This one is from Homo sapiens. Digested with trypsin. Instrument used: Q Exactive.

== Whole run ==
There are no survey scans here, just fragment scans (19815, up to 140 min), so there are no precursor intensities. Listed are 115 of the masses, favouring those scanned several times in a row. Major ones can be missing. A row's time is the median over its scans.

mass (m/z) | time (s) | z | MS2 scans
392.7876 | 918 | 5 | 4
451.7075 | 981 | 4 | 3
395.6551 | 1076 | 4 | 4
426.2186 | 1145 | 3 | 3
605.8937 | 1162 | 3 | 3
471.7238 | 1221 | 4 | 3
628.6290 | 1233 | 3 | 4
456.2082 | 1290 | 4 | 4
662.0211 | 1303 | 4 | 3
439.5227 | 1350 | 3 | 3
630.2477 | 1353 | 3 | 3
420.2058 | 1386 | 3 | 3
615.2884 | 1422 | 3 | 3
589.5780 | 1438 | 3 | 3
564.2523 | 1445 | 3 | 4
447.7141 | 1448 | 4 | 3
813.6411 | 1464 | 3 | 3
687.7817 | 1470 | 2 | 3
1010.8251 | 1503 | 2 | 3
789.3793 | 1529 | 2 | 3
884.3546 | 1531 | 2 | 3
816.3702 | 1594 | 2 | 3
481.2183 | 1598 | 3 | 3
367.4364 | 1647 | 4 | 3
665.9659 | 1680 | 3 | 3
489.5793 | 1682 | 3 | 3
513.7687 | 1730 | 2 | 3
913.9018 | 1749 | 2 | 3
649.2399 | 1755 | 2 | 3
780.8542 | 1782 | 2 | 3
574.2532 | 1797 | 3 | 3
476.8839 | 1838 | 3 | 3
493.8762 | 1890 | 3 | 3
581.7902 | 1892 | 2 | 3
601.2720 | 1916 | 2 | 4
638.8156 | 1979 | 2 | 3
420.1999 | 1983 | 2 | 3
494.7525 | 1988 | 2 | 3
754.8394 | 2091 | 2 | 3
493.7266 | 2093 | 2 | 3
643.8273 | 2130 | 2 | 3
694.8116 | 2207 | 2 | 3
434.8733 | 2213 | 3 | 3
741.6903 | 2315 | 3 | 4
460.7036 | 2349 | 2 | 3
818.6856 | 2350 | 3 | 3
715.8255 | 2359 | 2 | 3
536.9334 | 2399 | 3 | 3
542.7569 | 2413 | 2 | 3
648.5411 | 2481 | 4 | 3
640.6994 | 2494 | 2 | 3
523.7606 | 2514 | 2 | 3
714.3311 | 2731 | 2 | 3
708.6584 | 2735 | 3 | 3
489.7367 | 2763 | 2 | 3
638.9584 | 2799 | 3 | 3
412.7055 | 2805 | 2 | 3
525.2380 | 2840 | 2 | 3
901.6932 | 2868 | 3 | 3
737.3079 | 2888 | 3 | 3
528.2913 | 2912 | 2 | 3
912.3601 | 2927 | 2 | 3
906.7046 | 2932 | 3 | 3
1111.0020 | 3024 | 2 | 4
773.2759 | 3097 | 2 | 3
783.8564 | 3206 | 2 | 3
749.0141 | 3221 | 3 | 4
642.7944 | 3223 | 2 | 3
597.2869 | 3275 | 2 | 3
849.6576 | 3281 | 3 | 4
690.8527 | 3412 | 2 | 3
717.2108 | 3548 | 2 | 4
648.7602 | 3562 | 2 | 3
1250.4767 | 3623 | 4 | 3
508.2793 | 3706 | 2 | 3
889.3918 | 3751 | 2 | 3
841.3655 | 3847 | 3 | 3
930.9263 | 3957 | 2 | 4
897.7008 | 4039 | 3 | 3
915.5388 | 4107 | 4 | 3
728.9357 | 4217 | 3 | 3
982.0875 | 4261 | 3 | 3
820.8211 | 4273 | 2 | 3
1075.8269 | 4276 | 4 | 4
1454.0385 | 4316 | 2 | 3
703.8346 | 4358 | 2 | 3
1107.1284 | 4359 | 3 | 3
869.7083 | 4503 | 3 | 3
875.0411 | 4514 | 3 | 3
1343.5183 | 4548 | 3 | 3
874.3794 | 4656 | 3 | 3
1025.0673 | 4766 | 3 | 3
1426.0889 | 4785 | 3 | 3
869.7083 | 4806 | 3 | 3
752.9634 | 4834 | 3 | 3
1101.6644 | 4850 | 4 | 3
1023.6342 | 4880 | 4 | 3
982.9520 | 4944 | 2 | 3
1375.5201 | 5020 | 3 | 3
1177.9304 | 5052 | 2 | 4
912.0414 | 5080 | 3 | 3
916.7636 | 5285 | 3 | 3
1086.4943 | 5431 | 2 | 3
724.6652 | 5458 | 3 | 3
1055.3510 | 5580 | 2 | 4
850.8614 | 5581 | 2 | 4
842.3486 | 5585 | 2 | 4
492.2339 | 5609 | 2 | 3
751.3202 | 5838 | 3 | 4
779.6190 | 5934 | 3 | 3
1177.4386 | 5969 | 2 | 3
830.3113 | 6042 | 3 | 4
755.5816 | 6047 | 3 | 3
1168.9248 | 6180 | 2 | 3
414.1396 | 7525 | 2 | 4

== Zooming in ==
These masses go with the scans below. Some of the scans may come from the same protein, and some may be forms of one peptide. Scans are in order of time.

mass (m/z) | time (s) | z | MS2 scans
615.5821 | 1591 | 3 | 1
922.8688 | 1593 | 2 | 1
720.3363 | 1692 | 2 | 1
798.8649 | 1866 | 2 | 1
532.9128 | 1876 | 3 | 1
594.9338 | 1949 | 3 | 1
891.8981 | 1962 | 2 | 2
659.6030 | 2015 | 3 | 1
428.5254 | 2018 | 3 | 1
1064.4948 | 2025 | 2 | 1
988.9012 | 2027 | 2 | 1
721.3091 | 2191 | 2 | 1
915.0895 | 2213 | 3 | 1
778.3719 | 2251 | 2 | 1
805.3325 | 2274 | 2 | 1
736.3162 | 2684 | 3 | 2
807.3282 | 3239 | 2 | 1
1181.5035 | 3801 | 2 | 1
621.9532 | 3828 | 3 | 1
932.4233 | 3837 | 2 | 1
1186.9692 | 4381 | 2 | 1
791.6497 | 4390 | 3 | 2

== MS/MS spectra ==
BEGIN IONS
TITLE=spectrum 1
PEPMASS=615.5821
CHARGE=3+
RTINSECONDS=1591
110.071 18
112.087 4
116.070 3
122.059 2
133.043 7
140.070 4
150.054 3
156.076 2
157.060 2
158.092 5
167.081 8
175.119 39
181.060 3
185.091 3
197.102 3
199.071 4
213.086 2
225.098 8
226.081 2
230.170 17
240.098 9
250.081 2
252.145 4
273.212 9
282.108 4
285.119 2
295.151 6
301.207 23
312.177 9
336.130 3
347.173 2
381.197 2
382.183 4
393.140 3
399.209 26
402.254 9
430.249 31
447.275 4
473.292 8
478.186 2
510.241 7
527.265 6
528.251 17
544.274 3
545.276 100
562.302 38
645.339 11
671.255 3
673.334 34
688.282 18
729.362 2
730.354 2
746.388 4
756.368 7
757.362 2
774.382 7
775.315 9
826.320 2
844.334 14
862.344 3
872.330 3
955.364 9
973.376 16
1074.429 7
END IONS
Peak labels:
175.12: y1 +R
312.18: y2 +H
399.21: y3 +S
528.25: y4 +E
688.28: y5 +C[Carbamidomethyl]
775.32: y6 +S
301.21: b1 +[TMT6plex]-A
430.25: b2 +E
545.28: b3 +D
673.33: b4 +Q
774.38: b5 +T
158.09: y1-NH3
295.15: y2-NH3
381.20: y3-H2O
382.18: y3-NH3
510.24: y4-H2O
671.26: y5-NH3
336.13: y5-NH3^2
844.33: y7-H3PO4
973.38: y8-H3PO4
1074.43: y9-H3PO4
527.27: b3-H2O
756.37: b5-H2O
757.36: b5-NH3
273.21: a1
402.25: a2
645.34: a4
746.39: a5
197.10: internal-SH-CO
225.10: internal-SH
110.07: immonium H
112.09: immonium R-NH3
133.04: immonium C(cam)
230.17: tag ion
Plausible peptides:
#1 [TMT6plex]-AEDQTES[Phospho]SC[Carbamidomethyl]ESHR 0.95

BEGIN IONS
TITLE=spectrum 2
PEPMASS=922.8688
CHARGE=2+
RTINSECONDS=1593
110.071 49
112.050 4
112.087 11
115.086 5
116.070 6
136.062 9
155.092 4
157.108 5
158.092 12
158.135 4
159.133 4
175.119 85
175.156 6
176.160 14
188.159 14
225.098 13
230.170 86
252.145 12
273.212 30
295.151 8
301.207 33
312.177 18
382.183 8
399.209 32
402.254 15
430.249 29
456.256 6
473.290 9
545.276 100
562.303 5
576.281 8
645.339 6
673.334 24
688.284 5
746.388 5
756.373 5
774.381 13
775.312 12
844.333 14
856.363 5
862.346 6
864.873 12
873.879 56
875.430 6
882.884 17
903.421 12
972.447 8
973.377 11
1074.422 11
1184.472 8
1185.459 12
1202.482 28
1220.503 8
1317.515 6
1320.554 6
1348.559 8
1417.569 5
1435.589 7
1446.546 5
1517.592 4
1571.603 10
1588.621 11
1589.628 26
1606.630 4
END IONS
Same neutral mass as scan 1, in a different charge state and at about the same time. Recurring here: that scan's b3, b4, b5, y1, y2, y3, y5 and y6.
Peak labels:
175.12: y1 +R
312.18: y2 +H
399.21: y3 +S
688.28: y5 +C[Carbamidomethyl]E
775.31: y6 +S
301.21: b1 +[TMT6plex]-A
430.25: b2 +E
545.28: b3 +D
673.33: b4 +Q
774.38: b5 +T
903.42: b6 +E
157.11: y1-H2O
158.09: y1-NH3
295.15: y2-NH3
382.18: y3-NH3
844.33: y7-H3PO4
973.38: y8-H3PO4
1074.42: y9-H3PO4
1202.48: y10-H3PO4
1317.52: y11-H3PO4
756.37: b5-H2O
972.45: b7-H3PO4
1348.56: b10-H3PO4
1435.59: b11-H3PO4
273.21: a1
402.25: a2
645.34: a4
746.39: a5
875.43: a6
873.88: p-H3PO4^2
225.10: internal-SH
110.07: immonium H
112.09: immonium R-NH3
230.17: tag ion
Plausible peptides:
#1 [TMT6plex]-AEDQTES[Phospho]SC[Carbamidomethyl]ESHR 0.95

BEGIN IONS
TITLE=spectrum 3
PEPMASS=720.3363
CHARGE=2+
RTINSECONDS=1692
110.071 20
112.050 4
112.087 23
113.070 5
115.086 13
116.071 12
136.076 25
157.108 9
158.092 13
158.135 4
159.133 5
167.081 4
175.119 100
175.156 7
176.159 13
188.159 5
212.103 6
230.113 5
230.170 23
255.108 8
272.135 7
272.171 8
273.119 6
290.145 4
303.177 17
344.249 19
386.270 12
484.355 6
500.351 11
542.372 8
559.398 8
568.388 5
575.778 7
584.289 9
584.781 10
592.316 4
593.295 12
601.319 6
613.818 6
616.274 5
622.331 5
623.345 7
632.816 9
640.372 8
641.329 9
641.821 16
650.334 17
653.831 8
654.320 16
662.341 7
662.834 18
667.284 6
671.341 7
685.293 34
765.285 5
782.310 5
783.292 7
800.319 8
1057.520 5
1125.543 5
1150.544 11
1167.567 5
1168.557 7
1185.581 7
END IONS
Peak labels:
175.12: y1 +R
290.15: y2 +D
616.27: y4 +YY
386.27: b1 +[TMT6plex]-R
542.37: b2 +R
157.11: y1-H2O
158.09: y1-NH3
272.14: y2-H2O
273.12: y2-NH3
685.29: y5-H3PO4
800.32: y6-H3PO4
640.37: b3-NH3
1167.57: b7-H3PO4
584.29: b7-H3PO4^2
671.34: p-H3PO4^2
112.09: immonium R-NH3
136.08: immonium Y
230.17: tag ion
Plausible peptides:
#1 [TMT6plex]-RRDS[Phospho]YYDR 0.99

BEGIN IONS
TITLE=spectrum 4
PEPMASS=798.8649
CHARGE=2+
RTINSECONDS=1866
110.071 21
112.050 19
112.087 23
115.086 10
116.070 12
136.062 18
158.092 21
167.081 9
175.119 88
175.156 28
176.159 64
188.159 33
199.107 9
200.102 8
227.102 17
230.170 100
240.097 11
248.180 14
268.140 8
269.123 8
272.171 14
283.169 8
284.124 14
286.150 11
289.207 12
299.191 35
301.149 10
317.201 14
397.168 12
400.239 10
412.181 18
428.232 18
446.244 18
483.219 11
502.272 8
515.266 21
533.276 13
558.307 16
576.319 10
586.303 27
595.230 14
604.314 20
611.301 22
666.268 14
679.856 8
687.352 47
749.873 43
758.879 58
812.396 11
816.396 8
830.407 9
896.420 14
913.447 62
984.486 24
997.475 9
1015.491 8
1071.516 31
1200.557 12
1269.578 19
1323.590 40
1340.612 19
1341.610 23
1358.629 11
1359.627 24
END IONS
Peak labels:
175.12: y1 +R
502.27: y4 +AQQ
687.35: y6 +GQ
816.40: y7 +E
913.45: y8 +P
984.49: y9 +A
1071.52: y10 +S
1200.56: y11 +E
397.17: b1 +[TMT6plex]-S[Phospho]
158.09: y1-NH3
286.15: y2-NH3
896.42: y8-NH3
428.23: b2-H3PO4
515.27: b3-H3PO4
595.23: b3-H2O
586.30: b4-H3PO4
666.27: b4-H2O
812.40: b6-H3PO4
997.48: b8-H3PO4
749.87: p-H3PO4^2
284.12: internal-PEG
412.18: internal-PEGQ
483.22: internal-PEGQA
112.09: immonium R-NH3
230.17: tag ion
Plausible peptides:
#1 [TMT6plex]-S[Phospho]ESAPEGQAQQR 0.99

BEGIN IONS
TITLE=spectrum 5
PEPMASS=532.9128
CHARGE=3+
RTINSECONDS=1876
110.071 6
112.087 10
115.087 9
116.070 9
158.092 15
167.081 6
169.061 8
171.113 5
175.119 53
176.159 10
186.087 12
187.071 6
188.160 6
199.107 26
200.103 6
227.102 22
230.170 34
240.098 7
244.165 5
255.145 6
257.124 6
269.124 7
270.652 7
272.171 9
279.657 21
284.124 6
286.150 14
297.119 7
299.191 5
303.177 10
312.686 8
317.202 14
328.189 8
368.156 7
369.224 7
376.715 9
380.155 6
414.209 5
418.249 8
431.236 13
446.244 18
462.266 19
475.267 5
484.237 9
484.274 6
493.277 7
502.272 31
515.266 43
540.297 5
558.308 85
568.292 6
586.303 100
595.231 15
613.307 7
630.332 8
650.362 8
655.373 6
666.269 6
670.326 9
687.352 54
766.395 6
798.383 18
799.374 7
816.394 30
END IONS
The same neutral mass as scan 4, in a different charge state and at about the same time. A modification may sit on another residue here, which would move the fragments between the two sites. Recurring here: that scan's y1, y4, y6 and y7.
Peak labels:
175.12: y1 +R
303.18: y2 +Q
431.24: y3 +Q
502.27: y4 +A
630.33: y5 +Q
687.35: y6 +G
816.39: y7 +E
317.20: b1 +[TMT6plex]-S
446.24: b2 +E
158.09: y1-NH3
286.15: y2-NH3
414.21: y3-NH3
613.31: y5-NH3
670.33: y6-NH3
798.38: y7-H2O
799.37: y7-NH3
484.24: y9-NH3^2
515.27: b3-H3PO4
595.23: b3-H2O
586.30: b4-H3PO4
666.27: b4-H2O
418.25: a2
169.06: internal-EG-H2O
186.09: internal-GQ
187.07: internal-EG
199.11: internal-PE-CO
200.10: internal-QA
227.10: internal-PE
257.12: internal-QQ
284.12: internal-PEG
112.09: immonium R-NH3
230.17: tag ion
Plausible peptides:
#1 [TMT6plex]-SES[Phospho]APEGQAQQR 0.98

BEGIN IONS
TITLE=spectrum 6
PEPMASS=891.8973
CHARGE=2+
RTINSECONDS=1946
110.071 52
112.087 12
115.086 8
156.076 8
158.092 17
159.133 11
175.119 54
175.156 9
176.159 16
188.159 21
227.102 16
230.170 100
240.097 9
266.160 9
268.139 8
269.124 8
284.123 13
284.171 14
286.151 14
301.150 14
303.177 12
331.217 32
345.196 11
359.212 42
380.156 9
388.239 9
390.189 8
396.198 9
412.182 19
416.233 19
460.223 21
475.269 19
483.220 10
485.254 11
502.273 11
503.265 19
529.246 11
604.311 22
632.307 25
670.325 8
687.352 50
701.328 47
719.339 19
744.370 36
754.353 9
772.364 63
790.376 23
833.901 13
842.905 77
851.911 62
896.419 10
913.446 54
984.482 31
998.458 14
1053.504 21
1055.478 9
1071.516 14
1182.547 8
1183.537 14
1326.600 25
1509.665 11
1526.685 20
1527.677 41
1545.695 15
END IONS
Against scan 5, the neutral mass is about 186.06 Da heavier. Recurring here: that scan's y1, y2, y4 and y6. Shifted by that mass: scan 5's b1 to 503.27 (b3 here), b2 to 632.31 (b4 here).
Peak labels:
175.12: y1 +R
303.18: y2 +Q
502.27: y4 +AQ
687.35: y6 +GQ
913.45: y8 +PE
984.48: y9 +A
359.21: b1 +[TMT6plex]-E
416.23: b2 +G
503.27: b3 +S
632.31: b4 +E
158.09: y1-NH3
286.15: y2-NH3
670.33: y6-NH3
896.42: y8-NH3
1053.50: y10-H3PO4
1182.55: y11-H3PO4
1326.60: y13-H3PO4
485.25: b3-H2O
701.33: b5-H3PO4
772.36: b6-H3PO4
998.46: b8-H3PO4
1055.48: b9-H3PO4
1183.54: b10-H3PO4
331.22: a1
388.24: a2
475.27: a3
604.31: a4
842.91: p-H3PO4^2
227.10: internal-PE
284.12: internal-PEG
412.18: internal-PEGQ
483.22: internal-PEGQA
112.09: immonium R-NH3
230.17: tag ion
Plausible peptides:
#1 [TMT6plex]-EGSES[Phospho]APEGQAQQR 0.99

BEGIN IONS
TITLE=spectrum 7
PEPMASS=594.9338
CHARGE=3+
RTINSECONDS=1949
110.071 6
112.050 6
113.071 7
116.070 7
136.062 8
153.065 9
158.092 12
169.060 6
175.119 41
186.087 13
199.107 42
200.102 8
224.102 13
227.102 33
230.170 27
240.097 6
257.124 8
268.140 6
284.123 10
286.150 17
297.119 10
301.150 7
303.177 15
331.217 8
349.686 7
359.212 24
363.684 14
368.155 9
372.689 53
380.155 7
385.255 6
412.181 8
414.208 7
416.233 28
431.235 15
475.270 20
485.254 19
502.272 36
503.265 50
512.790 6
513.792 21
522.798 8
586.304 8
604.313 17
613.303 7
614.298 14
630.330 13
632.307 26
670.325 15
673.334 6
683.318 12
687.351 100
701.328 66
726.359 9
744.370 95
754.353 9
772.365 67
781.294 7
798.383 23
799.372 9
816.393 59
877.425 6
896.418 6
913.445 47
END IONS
The same neutral mass as scan 6, in a different charge state and at about the same time. Shared peaks include that scan's b2, b3, b4, y1, y2, y4, y6 and y8.
Peak labels:
175.12: y1 +R
303.18: y2 +Q
431.24: y3 +Q
502.27: y4 +A
630.33: y5 +Q
687.35: y6 +G
816.39: y7 +E
913.45: y8 +P
359.21: b1 +[TMT6plex]-E
416.23: b2 +G
503.27: b3 +S
632.31: b4 +E
158.09: y1-NH3
286.15: y2-NH3
414.21: y3-NH3
613.30: y5-NH3
670.33: y6-NH3
798.38: y7-H2O
799.37: y7-NH3
896.42: y8-NH3
485.25: b3-H2O
614.30: b4-H2O
701.33: b5-H3PO4
781.29: b5-H2O
772.37: b6-H3PO4
331.22: a1
475.27: a3
604.31: a4
186.09: internal-GQ
199.11: internal-PE-CO
200.10: internal-QA
227.10: internal-PE
257.12: internal-QQ
284.12: internal-PEG
412.18: internal-PEGQ
230.17: tag ion
Plausible peptides:
#1 [TMT6plex]-EGSES[Phospho]APEGQAQQR 0.98

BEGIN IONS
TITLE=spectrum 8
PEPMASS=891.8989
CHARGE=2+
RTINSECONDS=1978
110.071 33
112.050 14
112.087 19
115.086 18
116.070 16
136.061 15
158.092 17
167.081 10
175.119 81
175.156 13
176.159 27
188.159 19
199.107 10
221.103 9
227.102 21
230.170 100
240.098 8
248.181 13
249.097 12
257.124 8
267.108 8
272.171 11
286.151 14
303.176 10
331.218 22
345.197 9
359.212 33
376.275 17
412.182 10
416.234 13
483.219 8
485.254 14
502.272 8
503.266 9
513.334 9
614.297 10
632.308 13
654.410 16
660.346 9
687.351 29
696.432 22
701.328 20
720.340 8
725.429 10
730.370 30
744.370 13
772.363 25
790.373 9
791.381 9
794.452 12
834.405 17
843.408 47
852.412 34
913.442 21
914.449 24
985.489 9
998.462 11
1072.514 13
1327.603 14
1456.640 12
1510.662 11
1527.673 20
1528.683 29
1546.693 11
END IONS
The same precursor as scan 6. Shared peaks include scan 6's b2, b3, b4, y1, y2, y4, y6 and y8.
Peak labels:
175.12: y1 +R
303.18: y2 +Q
502.27: y4 +AQ
687.35: y6 +GQ
913.44: y8 +PE
359.21: b1 +[TMT6plex]-E
416.23: b2 +G
503.27: b3 +S
632.31: b4 +E
158.09: y1-NH3
286.15: y2-NH3
485.25: b3-H2O
614.30: b4-H2O
701.33: b5-H3PO4
772.36: b6-H3PO4
998.46: b8-H3PO4
331.22: a1
257.12: internal-GQA
412.18: internal-PEGQ
483.22: internal-PEGQA
112.09: immonium R-NH3
230.17: tag ion
Plausible peptides:
#1 [TMT6plex]-EGSES[Phospho]APEGQAQQR 0.99

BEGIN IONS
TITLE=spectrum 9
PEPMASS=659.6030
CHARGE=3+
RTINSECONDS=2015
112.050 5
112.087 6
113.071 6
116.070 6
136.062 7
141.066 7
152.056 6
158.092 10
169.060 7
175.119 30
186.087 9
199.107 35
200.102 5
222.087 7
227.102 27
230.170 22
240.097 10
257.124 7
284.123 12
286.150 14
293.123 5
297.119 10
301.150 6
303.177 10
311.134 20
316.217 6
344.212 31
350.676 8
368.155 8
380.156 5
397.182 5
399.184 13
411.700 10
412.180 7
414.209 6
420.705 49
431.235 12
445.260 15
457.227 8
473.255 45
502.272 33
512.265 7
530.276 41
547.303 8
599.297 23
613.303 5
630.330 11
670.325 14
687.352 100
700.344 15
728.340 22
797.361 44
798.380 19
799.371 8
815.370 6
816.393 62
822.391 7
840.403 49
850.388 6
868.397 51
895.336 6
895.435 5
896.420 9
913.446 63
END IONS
Compared with scan 8, the neutral mass is about 194.00 Da heavier. Recurring here: scan 8's y1, y2, y4, y6 and y8.
Peak labels:
175.12: y1 +R
303.18: y2 +Q
431.24: y3 +Q
502.27: y4 +A
630.33: y5 +Q
687.35: y6 +G
816.39: y7 +E
913.45: y8 +P
457.23: y8^2
344.21: b1 +[TMT6plex]-N
473.26: b2 +E
530.28: b3 +G
158.09: y1-NH3
286.15: y2-NH3
414.21: y3-NH3
613.30: y5-NH3
670.33: y6-NH3
798.38: y7-H2O
799.37: y7-NH3
895.44: y8-H2O
896.42: y8-NH3
512.27: b3-H2O
599.30: b4-H3PO4
728.34: b5-H3PO4
895.34: b6-H3PO4
316.22: a1
445.26: a2
186.09: internal-GQ
199.11: internal-PE-CO
200.10: internal-QA
227.10: internal-PE
257.12: internal-QQ
284.12: internal-PEG
412.18: internal-PEGQ
112.09: immonium R-NH3
230.17: tag ion
Plausible peptides:
#1 [TMT6plex]-NEGS[Phospho]ES[Phospho]APEGQAQQR 0.99

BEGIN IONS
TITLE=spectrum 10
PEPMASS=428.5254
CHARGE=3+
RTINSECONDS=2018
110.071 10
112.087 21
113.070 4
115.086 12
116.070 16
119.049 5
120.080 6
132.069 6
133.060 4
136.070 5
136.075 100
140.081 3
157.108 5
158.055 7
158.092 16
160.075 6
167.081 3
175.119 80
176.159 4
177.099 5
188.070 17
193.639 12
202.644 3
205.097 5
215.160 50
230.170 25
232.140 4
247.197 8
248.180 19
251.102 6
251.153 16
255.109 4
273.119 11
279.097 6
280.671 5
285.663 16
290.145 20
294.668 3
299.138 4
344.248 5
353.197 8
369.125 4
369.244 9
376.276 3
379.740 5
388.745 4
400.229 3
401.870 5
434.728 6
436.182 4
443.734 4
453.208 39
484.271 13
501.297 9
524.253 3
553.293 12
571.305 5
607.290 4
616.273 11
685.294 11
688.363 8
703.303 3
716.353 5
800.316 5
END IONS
Against scan 3, this peptide measures about 156.10 Da lighter. The peaks in common include that scan's y1, y2 and y4.
Peak labels:
175.12: y1 +R
290.15: y2 +D
453.21: y3 +Y
616.27: y4 +Y
193.64: b1^2 +[TMT6plex]-R
501.30: b2 +D
251.15: b2^2
157.11: y1-H2O
158.09: y1-NH3
273.12: y2-NH3
436.18: y3-NH3
685.29: y5-H3PO4
800.32: y6-H3PO4
484.27: b2-NH3
285.66: b3-H3PO4^2
251.10: internal-YD-CO
279.10: internal-YD
112.09: immonium R-NH3
136.08: immonium Y
230.17: tag ion
Plausible peptides:
#1 [TMT6plex]-RDS[Phospho]YYDR 0.99

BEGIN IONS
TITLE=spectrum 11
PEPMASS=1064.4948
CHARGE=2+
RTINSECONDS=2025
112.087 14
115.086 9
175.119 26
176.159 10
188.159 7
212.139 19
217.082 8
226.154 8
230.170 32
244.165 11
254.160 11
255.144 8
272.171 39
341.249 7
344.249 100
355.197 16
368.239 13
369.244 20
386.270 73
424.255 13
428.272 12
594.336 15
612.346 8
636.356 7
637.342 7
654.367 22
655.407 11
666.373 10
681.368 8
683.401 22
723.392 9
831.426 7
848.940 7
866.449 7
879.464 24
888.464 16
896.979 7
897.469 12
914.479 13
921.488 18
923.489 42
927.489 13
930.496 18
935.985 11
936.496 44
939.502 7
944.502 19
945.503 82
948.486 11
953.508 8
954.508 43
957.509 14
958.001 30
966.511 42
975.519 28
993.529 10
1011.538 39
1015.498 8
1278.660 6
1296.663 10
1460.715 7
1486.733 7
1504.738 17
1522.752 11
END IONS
Peak labels:
175.12: y1 +R
272.17: y2 +P
428.27: y3 +R
654.37: y5 +PE
386.27: b1 +[TMT6plex]-R
683.40: b4 +PAE
254.16: y2-H2O
255.14: y2-NH3
636.36: y5-H2O
637.34: y5-NH3
723.39: y6-H3PO4
921.49: y8-H3PO4
666.37: b4-NH3
1011.54: b8-H3PO4
655.41: a4
1015.50: p-H3PO4^2
112.09: immonium R-NH3
230.17: tag ion
Plausible peptides:
#1 [TMT6plex]-RPAEATSS[Phospho]PTS[Phospho]PERPR 0.75
#2 [TMT6plex]-RPAEATS[Phospho]SPTS[Phospho]PERPR 0.05
#3 [TMT6plex]-RPAEAT[Phospho]SSPTS[Phospho]PERPR 0.05
#4 [TMT6plex]-RPAEATSS[Phospho]PT[Phospho]SPERPR 0.05

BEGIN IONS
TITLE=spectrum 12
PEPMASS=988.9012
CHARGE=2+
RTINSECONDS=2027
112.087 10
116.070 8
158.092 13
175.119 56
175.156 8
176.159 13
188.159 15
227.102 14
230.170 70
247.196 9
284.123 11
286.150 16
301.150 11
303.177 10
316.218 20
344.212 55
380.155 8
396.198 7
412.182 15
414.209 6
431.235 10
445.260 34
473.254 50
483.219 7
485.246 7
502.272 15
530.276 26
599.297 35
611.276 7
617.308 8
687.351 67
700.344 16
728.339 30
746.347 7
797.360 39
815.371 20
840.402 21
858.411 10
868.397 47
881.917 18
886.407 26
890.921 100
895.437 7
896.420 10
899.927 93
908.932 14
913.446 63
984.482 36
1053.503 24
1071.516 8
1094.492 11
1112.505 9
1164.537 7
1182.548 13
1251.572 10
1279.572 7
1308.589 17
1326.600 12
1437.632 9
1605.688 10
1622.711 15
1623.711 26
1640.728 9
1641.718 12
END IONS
Same neutral mass as scan 9, in a different charge state and at about the same time. Shared peaks include scan 9's b2, b3, y1, y2, y3, y4, y6 and y8.
Peak labels:
175.12: y1 +R
303.18: y2 +Q
431.24: y3 +Q
502.27: y4 +A
687.35: y6 +GQ
913.45: y8 +PE
984.48: y9 +A
344.21: b1 +[TMT6plex]-N
473.25: b2 +E
530.28: b3 +G
158.09: y1-NH3
286.15: y2-NH3
414.21: y3-NH3
485.25: y4-NH3
895.44: y8-H2O
896.42: y8-NH3
1053.50: y10-H3PO4
1182.55: y11-H3PO4
599.30: b4-H3PO4
728.34: b5-H3PO4
316.22: a1
445.26: a2
227.10: internal-PE
284.12: internal-PEG
412.18: internal-PEGQ
483.22: internal-PEGQA
611.28: internal-PEGQAQ
112.09: immonium R-NH3
230.17: tag ion
Plausible peptides:
#1 [TMT6plex]-NEGS[Phospho]ES[Phospho]APEGQAQQR 0.99

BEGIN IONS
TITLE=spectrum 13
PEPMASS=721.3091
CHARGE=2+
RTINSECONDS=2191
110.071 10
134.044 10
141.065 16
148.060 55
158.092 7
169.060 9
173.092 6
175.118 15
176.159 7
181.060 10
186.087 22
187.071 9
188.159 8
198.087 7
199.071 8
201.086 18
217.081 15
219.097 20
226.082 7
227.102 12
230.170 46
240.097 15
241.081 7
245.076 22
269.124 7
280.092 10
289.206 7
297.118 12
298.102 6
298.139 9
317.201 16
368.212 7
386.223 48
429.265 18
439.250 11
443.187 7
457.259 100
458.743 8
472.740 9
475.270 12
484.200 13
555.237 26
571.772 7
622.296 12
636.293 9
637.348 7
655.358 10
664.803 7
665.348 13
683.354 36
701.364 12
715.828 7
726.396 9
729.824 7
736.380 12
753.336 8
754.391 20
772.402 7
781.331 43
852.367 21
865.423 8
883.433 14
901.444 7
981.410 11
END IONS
Peak labels:
148.06: y1 +E
219.10: y2 +A
317.20: b1 +[TMT6plex]-S
484.20: b2 +S[Phospho]
555.24: b3 +A
781.33: b5 +PE
852.37: b6 +A
981.41: b7 +E
201.09: y2-H2O
443.19: y5-H2O
386.22: b2-H3PO4
457.26: b3-H3PO4
683.35: b5-H3PO4
754.39: b6-H3PO4
883.43: b7-H3PO4
289.21: a1
753.34: a5
158.09: internal-QG-CO
186.09: internal-QG
227.10: internal-PE
298.14: internal-APE
230.17: tag ion
Plausible peptides:
#1 [TMT6plex]-SS[Phospho]APEAEQGGAE 0.98

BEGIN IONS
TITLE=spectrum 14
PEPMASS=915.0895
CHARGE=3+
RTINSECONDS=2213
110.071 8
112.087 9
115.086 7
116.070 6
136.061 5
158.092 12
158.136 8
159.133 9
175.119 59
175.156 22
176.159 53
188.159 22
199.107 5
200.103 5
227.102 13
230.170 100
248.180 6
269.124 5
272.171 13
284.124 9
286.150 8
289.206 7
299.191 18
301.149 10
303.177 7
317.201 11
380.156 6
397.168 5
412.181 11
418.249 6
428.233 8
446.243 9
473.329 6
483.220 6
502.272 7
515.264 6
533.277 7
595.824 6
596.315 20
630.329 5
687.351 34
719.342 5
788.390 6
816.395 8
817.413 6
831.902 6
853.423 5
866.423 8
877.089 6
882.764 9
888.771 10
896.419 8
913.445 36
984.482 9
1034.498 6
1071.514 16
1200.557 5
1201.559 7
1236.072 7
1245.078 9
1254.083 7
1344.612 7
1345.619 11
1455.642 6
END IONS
Relative to scan 12, this peptide measures about 766.46 Da heavier. Recurring here: scan 12's y1, y2, y4, y6, y8 and y9.
Peak labels:
175.12: y1 +R
303.18: y2 +Q
502.27: y4 +AQ
630.33: y5 +Q
687.35: y6 +G
816.40: y7 +E
913.45: y8 +P
984.48: y9 +A
1071.51: y10 +S
1200.56: y11 +E
317.20: b1 +[TMT6plex]-S
446.24: b2 +E
533.28: b3 +S
719.34: b5 +GE
595.82: b7^2 +K[TMT6plex]N
158.09: y1-NH3
286.15: y2-NH3
896.42: y8-NH3
1455.64: y14-H3PO4
428.23: b2-H2O
515.26: b3-H2O
289.21: a1
418.25: a2
284.12: internal-PEG
412.18: internal-PEGQ
483.22: internal-PEGQA
112.09: immonium R-NH3
230.17: tag ion
1201.56: y11+i
Plausible peptides:
#1 [TMT6plex]-SESGEK[TMT6plex]NEGS[Phospho]ESAPEGQAQQR 0.98

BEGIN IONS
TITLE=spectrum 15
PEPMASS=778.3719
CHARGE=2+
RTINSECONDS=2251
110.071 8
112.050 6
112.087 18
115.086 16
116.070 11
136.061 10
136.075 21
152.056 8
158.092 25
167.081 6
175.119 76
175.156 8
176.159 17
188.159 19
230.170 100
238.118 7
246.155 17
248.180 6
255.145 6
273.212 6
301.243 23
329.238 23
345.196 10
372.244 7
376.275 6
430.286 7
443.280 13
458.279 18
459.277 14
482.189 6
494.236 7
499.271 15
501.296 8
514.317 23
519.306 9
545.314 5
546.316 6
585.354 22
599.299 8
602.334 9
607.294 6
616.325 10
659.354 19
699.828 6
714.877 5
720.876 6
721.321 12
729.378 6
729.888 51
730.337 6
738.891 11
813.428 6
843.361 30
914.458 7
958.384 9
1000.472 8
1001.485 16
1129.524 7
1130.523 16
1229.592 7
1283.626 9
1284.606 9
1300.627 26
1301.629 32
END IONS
Peak labels:
175.12: y1 +R
246.16: y2 +A
329.24: b1 +[TMT6plex]-V
458.28: b2 +E
545.31: b3 +S
602.33: b4 +G
659.35: b5 +G
813.43: b7 +PG
158.09: y1-NH3
1000.47: y12-H3PO4
1129.52: y13-H3PO4
301.24: a1
430.29: a2
729.38: p-H3PO4^2
112.09: immonium R-NH3
230.17: tag ion
Plausible peptides:
#1 [TMT6plex]-VESGGPGTS[Phospho]AASAR 0.60
#2 [TMT6plex]-VESGGPGT[Phospho]SAASAR 0.30
#3 [TMT6plex]-VESGGPGTSAAS[Phospho]AR 0.05

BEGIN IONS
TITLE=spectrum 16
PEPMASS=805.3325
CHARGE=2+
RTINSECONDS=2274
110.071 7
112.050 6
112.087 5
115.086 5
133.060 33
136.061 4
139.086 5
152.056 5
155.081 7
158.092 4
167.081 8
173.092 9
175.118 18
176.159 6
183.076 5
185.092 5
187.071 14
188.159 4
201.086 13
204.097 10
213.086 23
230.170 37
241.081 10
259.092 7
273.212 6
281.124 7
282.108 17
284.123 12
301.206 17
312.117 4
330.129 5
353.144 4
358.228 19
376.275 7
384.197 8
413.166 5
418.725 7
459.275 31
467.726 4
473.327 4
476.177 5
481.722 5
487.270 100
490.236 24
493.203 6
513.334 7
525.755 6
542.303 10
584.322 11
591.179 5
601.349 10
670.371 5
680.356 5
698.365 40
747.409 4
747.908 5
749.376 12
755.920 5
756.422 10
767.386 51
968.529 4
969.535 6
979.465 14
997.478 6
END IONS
Peak labels:
133.06: y1 +N
204.10: y2 +A
301.21: b1 +[TMT6plex]-A
358.23: b2 +G
487.27: b3 +E
584.32: b4 +P
698.37: b5 +N
187.07: y2-NH3
680.36: b5-H2O
767.39: b6-H3PO4
979.47: b8-H3PO4
273.21: a1
459.28: a3
670.37: a5
173.09: internal-AE-CO
183.08: internal-AE-H2O
185.09: internal-PD-CO
201.09: internal-AE
213.09: internal-PD
241.08: internal-EE-H2O
259.09: internal-EE
284.12: internal-GEP
312.12: internal-AEE-H2O
330.13: internal-AEE
413.17: internal-PDAE
591.18: internal-PNS[Phospho]PD
230.17: tag ion
Plausible peptides:
#1 [TMT6plex]-AGEPNS[Phospho]PDAEEAN 0.99

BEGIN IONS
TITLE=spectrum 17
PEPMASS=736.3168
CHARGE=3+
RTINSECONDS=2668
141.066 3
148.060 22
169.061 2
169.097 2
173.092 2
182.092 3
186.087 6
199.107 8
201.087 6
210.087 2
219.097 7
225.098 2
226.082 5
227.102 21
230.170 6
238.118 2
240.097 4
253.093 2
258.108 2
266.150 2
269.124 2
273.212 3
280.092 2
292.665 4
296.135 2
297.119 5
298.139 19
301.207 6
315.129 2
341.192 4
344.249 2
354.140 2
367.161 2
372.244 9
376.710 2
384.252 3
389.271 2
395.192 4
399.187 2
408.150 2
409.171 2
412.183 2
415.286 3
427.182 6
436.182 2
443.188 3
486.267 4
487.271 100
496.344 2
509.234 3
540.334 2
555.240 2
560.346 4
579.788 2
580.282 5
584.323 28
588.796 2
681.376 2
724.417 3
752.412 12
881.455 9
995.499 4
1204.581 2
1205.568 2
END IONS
Peak labels:
148.06: y1 +E
219.10: y2 +A
301.21: b1 +[TMT6plex]-A
372.24: b2 +A
487.27: b3 +D
584.32: b4 +P
681.38: b5 +P
752.41: b6 +A
881.46: b7 +E
995.50: b8 +N
201.09: y2-H2O
258.11: y3-H2O
315.13: y4-H2O
443.19: y5-H2O
273.21: a1
344.25: a2
724.42: a6
169.10: internal-PA
186.09: internal-QG
199.11: internal-PE-CO
227.10: internal-PE
266.15: internal-PPA
298.14: internal-PAE
395.19: internal-PPAE
412.18: internal-PAEN
427.18: internal-PEAE
509.23: internal-PPAEN
555.24: internal-PEAEQ
230.17: tag ion
Plausible peptides:
#1 [TMT6plex]-AADPPAENSS[Phospho]APEAEQGGAE 0.65
#2 [TMT6plex]-AADPPAENS[Phospho]SAPEAEQGGAE 0.35

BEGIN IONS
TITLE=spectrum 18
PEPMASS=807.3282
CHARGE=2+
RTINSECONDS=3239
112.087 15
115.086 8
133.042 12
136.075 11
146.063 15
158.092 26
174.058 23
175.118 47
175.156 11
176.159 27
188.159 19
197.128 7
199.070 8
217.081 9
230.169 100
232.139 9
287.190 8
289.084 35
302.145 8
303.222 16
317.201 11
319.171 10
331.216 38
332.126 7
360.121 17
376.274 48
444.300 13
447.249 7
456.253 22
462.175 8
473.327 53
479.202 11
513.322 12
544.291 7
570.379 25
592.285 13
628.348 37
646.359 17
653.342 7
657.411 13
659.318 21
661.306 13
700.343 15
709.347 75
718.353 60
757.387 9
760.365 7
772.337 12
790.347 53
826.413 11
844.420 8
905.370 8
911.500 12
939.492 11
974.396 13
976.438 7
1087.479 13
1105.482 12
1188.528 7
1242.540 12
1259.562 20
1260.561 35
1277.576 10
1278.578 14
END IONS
Peak labels:
175.12: y1 +R
232.14: y2 +G
319.17: y3 +S
479.20: y4 +C[Carbamidomethyl]
592.29: y5 +L
331.22: b1 +[TMT6plex]-T
444.30: b2 +L
158.09: y1-NH3
302.15: y3-NH3
462.18: y4-NH3
661.31: y6-H3PO4
790.35: y7-H3PO4
905.37: y8-H3PO4
513.32: b3-H3PO4
628.35: b4-H3PO4
757.39: b5-H3PO4
303.22: a1
112.09: immonium R-NH3
133.04: immonium C(cam)
230.17: tag ion
Plausible peptides:
#1 [TMT6plex]-TLS[Phospho]DES[Phospho]LC[Carbamidomethyl]SGR 0.99

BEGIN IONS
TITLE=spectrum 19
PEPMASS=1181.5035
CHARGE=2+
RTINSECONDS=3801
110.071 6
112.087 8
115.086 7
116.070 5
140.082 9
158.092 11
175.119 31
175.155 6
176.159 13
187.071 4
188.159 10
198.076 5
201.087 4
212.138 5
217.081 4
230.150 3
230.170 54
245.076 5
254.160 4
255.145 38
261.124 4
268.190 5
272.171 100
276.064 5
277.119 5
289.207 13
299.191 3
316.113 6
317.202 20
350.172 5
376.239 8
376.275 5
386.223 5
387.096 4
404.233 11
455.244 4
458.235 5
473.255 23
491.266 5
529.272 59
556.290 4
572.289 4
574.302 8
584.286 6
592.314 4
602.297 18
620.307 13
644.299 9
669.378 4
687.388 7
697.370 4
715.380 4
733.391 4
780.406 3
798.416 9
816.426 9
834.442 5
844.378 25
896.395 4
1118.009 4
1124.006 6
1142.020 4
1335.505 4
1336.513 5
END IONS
Peak labels:
175.12: y1 +R
272.17: y2 +P
458.24: y4 +GE
529.27: y5 +A
644.30: y6 +D
844.38: y8 +AE
1335.51: y12
317.20: b1 +[TMT6plex]-S
404.23: b2 +S
491.27: b3 +S
620.31: b4 +E
733.39: b5 +I
158.09: y1-NH3
254.16: y2-H2O
255.15: y2-NH3
386.22: b2-H2O
473.26: b3-H2O
602.30: b4-H2O
715.38: b5-H2O
816.43: b6-H3PO4
896.40: b6-H2O
289.21: a1
376.24: a2
592.31: a4
187.07: internal-DA
201.09: internal-AE
217.08: internal-SE
245.08: internal-ED
276.06: internal-C[Carbamidomethyl]D
316.11: internal-DAE
112.09: immonium R-NH3
230.17: tag ion
1336.51: y12+i
Plausible peptides:
#1 [TMT6plex]-SSSEIT[Phospho]LSEC[Carbamidomethyl]DAEDAGEPR 0.70
#2 [TMT6plex]-SSSEITLS[Phospho]EC[Carbamidomethyl]DAEDAGEPR 0.30

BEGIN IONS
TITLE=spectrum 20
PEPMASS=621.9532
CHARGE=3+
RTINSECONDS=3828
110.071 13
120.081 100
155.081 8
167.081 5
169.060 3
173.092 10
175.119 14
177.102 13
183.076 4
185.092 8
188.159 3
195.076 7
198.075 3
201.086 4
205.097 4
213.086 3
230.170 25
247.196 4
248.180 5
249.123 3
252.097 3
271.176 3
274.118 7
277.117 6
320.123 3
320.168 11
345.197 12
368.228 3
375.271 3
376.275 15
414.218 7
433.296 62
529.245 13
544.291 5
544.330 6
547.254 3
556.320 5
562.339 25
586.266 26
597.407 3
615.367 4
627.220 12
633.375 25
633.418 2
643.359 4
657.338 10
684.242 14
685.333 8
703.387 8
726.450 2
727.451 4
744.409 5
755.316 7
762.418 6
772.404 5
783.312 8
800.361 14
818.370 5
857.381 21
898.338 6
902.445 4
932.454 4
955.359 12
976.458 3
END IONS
Peak labels:
376.28: y1 +K[TMT6plex]
433.30: y2 +G
562.34: y3 +E
633.38: y4 +A
762.42: y5 +E
345.20: b1 +[TMT6plex]-D
627.22: b3 +S[Phospho]D
684.24: b4 +G
783.31: b5 +V
898.34: b6 +D
955.36: b7 +G
544.33: y3-H2O
615.37: y4-H2O
744.41: y5-H2O
414.22: b2-H3PO4
529.25: b3-H3PO4
586.27: b4-H3PO4
685.33: b5-H3PO4
800.36: b6-H3PO4
857.38: b7-H3PO4
755.32: a5
173.09: internal-EA-CO
177.10: internal-GF-CO
183.08: internal-EA-H2O
201.09: internal-EA
205.10: internal-GF
249.12: internal-FE-CO
277.12: internal-FE
320.12: internal-DGF
120.08: immonium F
230.17: tag ion
Plausible peptides:
#1 [TMT6plex]-DS[Phospho]DGVDGFEAEGK[TMT6plex] 0.99

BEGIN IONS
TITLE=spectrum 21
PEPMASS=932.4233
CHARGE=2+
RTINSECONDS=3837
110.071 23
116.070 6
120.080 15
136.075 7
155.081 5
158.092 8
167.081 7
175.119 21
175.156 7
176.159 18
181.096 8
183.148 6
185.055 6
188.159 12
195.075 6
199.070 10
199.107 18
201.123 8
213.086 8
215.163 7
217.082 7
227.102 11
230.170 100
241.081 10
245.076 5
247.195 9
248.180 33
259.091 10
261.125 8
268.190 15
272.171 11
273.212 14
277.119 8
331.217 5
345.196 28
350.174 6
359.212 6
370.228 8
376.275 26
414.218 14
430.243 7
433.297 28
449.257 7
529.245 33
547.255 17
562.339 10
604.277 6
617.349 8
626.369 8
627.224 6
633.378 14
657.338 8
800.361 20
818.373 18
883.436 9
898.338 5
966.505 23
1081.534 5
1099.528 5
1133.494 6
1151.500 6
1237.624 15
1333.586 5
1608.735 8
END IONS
The same neutral mass as scan 20, at another charge and at about the same time. Shared peaks include that scan's b1, b3, b6, y1, y2, y3 and y4.
Peak labels:
376.28: y1 +K[TMT6plex]
433.30: y2 +G
562.34: y3 +E
633.38: y4 +A
966.51: y7 +GFE
1081.53: y8 +D
1237.62: y10 +GV
345.20: b1 +[TMT6plex]-D
627.22: b3 +S[Phospho]D
898.34: b6 +GVD
414.22: b2-H3PO4
529.25: b3-H3PO4
800.36: b6-H3PO4
1133.49: b9-H3PO4
883.44: p-H3PO4^2
120.08: immonium F
230.17: tag ion
Plausible peptides:
#1 [TMT6plex]-DS[Phospho]DGVDGFEAEGK[TMT6plex] 0.99

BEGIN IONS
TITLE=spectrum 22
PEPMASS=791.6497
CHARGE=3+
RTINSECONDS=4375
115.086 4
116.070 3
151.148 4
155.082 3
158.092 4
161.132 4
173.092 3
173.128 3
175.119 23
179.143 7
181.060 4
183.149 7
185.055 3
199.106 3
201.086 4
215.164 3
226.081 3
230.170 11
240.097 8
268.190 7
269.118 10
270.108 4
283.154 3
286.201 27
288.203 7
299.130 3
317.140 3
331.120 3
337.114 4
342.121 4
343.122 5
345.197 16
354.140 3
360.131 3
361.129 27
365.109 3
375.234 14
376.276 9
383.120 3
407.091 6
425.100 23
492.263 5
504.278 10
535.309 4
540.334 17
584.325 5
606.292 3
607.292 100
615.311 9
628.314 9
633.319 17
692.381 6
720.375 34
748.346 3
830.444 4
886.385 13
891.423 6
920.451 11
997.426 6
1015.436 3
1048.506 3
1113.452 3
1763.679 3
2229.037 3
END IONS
Peak labels:
175.12: y1 +R
288.20: y2 +L
375.23: y3 +S
504.28: y4 +E
633.32: y5 +E
748.35: y6 +D
345.20: b1 +[TMT6plex]-D
492.26: b2 +F
607.29: b3 +D
720.38: b4 +I
920.45: b6 +AE
1048.51: b7 +Q
158.09: y1-NH3
615.31: y5-H2O
692.38: a4
173.09: internal-AE-CO
201.09: internal-AE
230.17: tag ion
Plausible peptides:
#1 [TMT6plex]-DFDIAEQNES[Phospho]S[Phospho]DEESLR 0.99

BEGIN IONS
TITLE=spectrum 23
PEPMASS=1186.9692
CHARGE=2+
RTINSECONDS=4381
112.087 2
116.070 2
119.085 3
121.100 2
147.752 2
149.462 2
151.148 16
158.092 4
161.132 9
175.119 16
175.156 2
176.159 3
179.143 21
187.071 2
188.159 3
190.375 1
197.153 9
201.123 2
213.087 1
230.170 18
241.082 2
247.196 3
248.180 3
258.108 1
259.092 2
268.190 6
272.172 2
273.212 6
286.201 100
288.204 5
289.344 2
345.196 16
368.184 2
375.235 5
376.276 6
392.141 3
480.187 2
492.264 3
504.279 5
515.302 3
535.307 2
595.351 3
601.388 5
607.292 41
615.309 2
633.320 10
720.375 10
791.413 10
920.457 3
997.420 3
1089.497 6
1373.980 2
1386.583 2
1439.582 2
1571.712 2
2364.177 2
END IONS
The same neutral mass as scan 22, in a different charge state and at about the same time. Recurring here: scan 22's b3, b4, b6, y1, y2, y3, y4 and y5.
Peak labels:
175.12: y1 +R
288.20: y2 +L
375.24: y3 +S
504.28: y4 +E
633.32: y5 +E
345.20: b1 +[TMT6plex]-D
492.26: b2 +F
607.29: b3 +D
720.38: b4 +I
791.41: b5 +A
920.46: b6 +E
158.09: y1-NH3
615.31: y5-H2O
112.09: immonium R-NH3
230.17: tag ion
Plausible peptides:
#1 [TMT6plex]-DFDIAEQNES[Phospho]S[Phospho]DEESLR 0.99

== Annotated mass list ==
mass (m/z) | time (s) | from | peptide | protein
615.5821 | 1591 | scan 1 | [TMT6plex]-AEDQTES[Phospho]SC[Carbamidomethyl]ESHR | MMTAG2
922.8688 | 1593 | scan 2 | [TMT6plex]-AEDQTES[Phospho]SC[Carbamidomethyl]ESHR | MMTAG2
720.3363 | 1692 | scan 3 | [TMT6plex]-RRDS[Phospho]YYDR | TRA2A
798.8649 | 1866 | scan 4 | [TMT6plex]-S[Phospho]ESAPEGQAQQR | YBX1
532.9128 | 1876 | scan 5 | [TMT6plex]-SES[Phospho]APEGQAQQR | YBX1
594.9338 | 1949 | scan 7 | [TMT6plex]-EGSES[Phospho]APEGQAQQR | YBX1
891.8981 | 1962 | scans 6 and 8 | [TMT6plex]-EGSES[Phospho]APEGQAQQR | YBX1
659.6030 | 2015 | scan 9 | [TMT6plex]-NEGS[Phospho]ES[Phospho]APEGQAQQR | YBX1
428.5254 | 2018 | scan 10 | [TMT6plex]-RDS[Phospho]YYDR | TRA2A
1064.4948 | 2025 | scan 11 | [TMT6plex]-RPAEATSS[Phospho]PTS[Phospho]PERPR (site uncertain) | MMTAG2
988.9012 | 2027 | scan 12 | [TMT6plex]-NEGS[Phospho]ES[Phospho]APEGQAQQR | YBX1
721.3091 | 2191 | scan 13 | [TMT6plex]-SS[Phospho]APEAEQGGAE | YBX1
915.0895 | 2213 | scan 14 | [TMT6plex]-SESGEK[TMT6plex]NEGS[Phospho]ESAPEGQAQQR | YBX1
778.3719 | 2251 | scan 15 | [TMT6plex]-VESGGPGTS[Phospho]AASAR (site uncertain) | MMTAG2
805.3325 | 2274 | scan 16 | [TMT6plex]-AGEPNS[Phospho]PDAEEAN | NSUN2
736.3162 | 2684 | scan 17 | [TMT6plex]-AADPPAENSS[Phospho]APEAEQGGAE (site uncertain) | YBX1
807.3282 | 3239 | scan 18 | [TMT6plex]-TLS[Phospho]DES[Phospho]LC[Carbamidomethyl]SGR | SIPA1L3
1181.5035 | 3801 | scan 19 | [TMT6plex]-SSSEIT[Phospho]LSEC[Carbamidomethyl]DAEDAGEPR (site uncertain) | SIPA1L3
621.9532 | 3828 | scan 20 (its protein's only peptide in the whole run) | [TMT6plex]-DS[Phospho]DGVDGFEAEGK[TMT6plex] | ZFR (rests on one peptide)
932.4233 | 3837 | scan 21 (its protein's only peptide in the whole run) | [TMT6plex]-DS[Phospho]DGVDGFEAEGK[TMT6plex] | ZFR (rests on one peptide)
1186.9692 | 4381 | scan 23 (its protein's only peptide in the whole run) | [TMT6plex]-DFDIAEQNES[Phospho]S[Phospho]DEESLR | DNAJC1 (rests on one peptide)
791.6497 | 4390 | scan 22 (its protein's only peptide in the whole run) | [TMT6plex]-DFDIAEQNES[Phospho]S[Phospho]DEESLR | DNAJC1 (rests on one peptide)

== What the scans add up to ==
- Scans 1, 2, 11 and 15: 3 peptides of Multiple myeloma tumor-associated protein 2 (MMTAG2, Q9BU76). These scans cover residues 153-166, 171-183 and 210-225 of its 263 residues.
- Scans 3 and 10: 2 peptides of Transformer-2 protein homolog alpha (TRA2A, Q13595). These scans cover residues 233-240 of its 282 residues.
- Scans 4, 5, 6, 7, 8, 9, 12, 13, 14 and 17: 6 peptides of Y-box-binding protein 1 (YBX1, P67809). These scans cover residues 165-185 and 305-324 of its 324 residues.
- Scans 18 and 19: 2 peptides of Signal-induced proliferation-associated 1-like protein 3 (SIPA1L3, O60292). These scans cover residues 170-188 and 1542-1552 of its 1781 residues.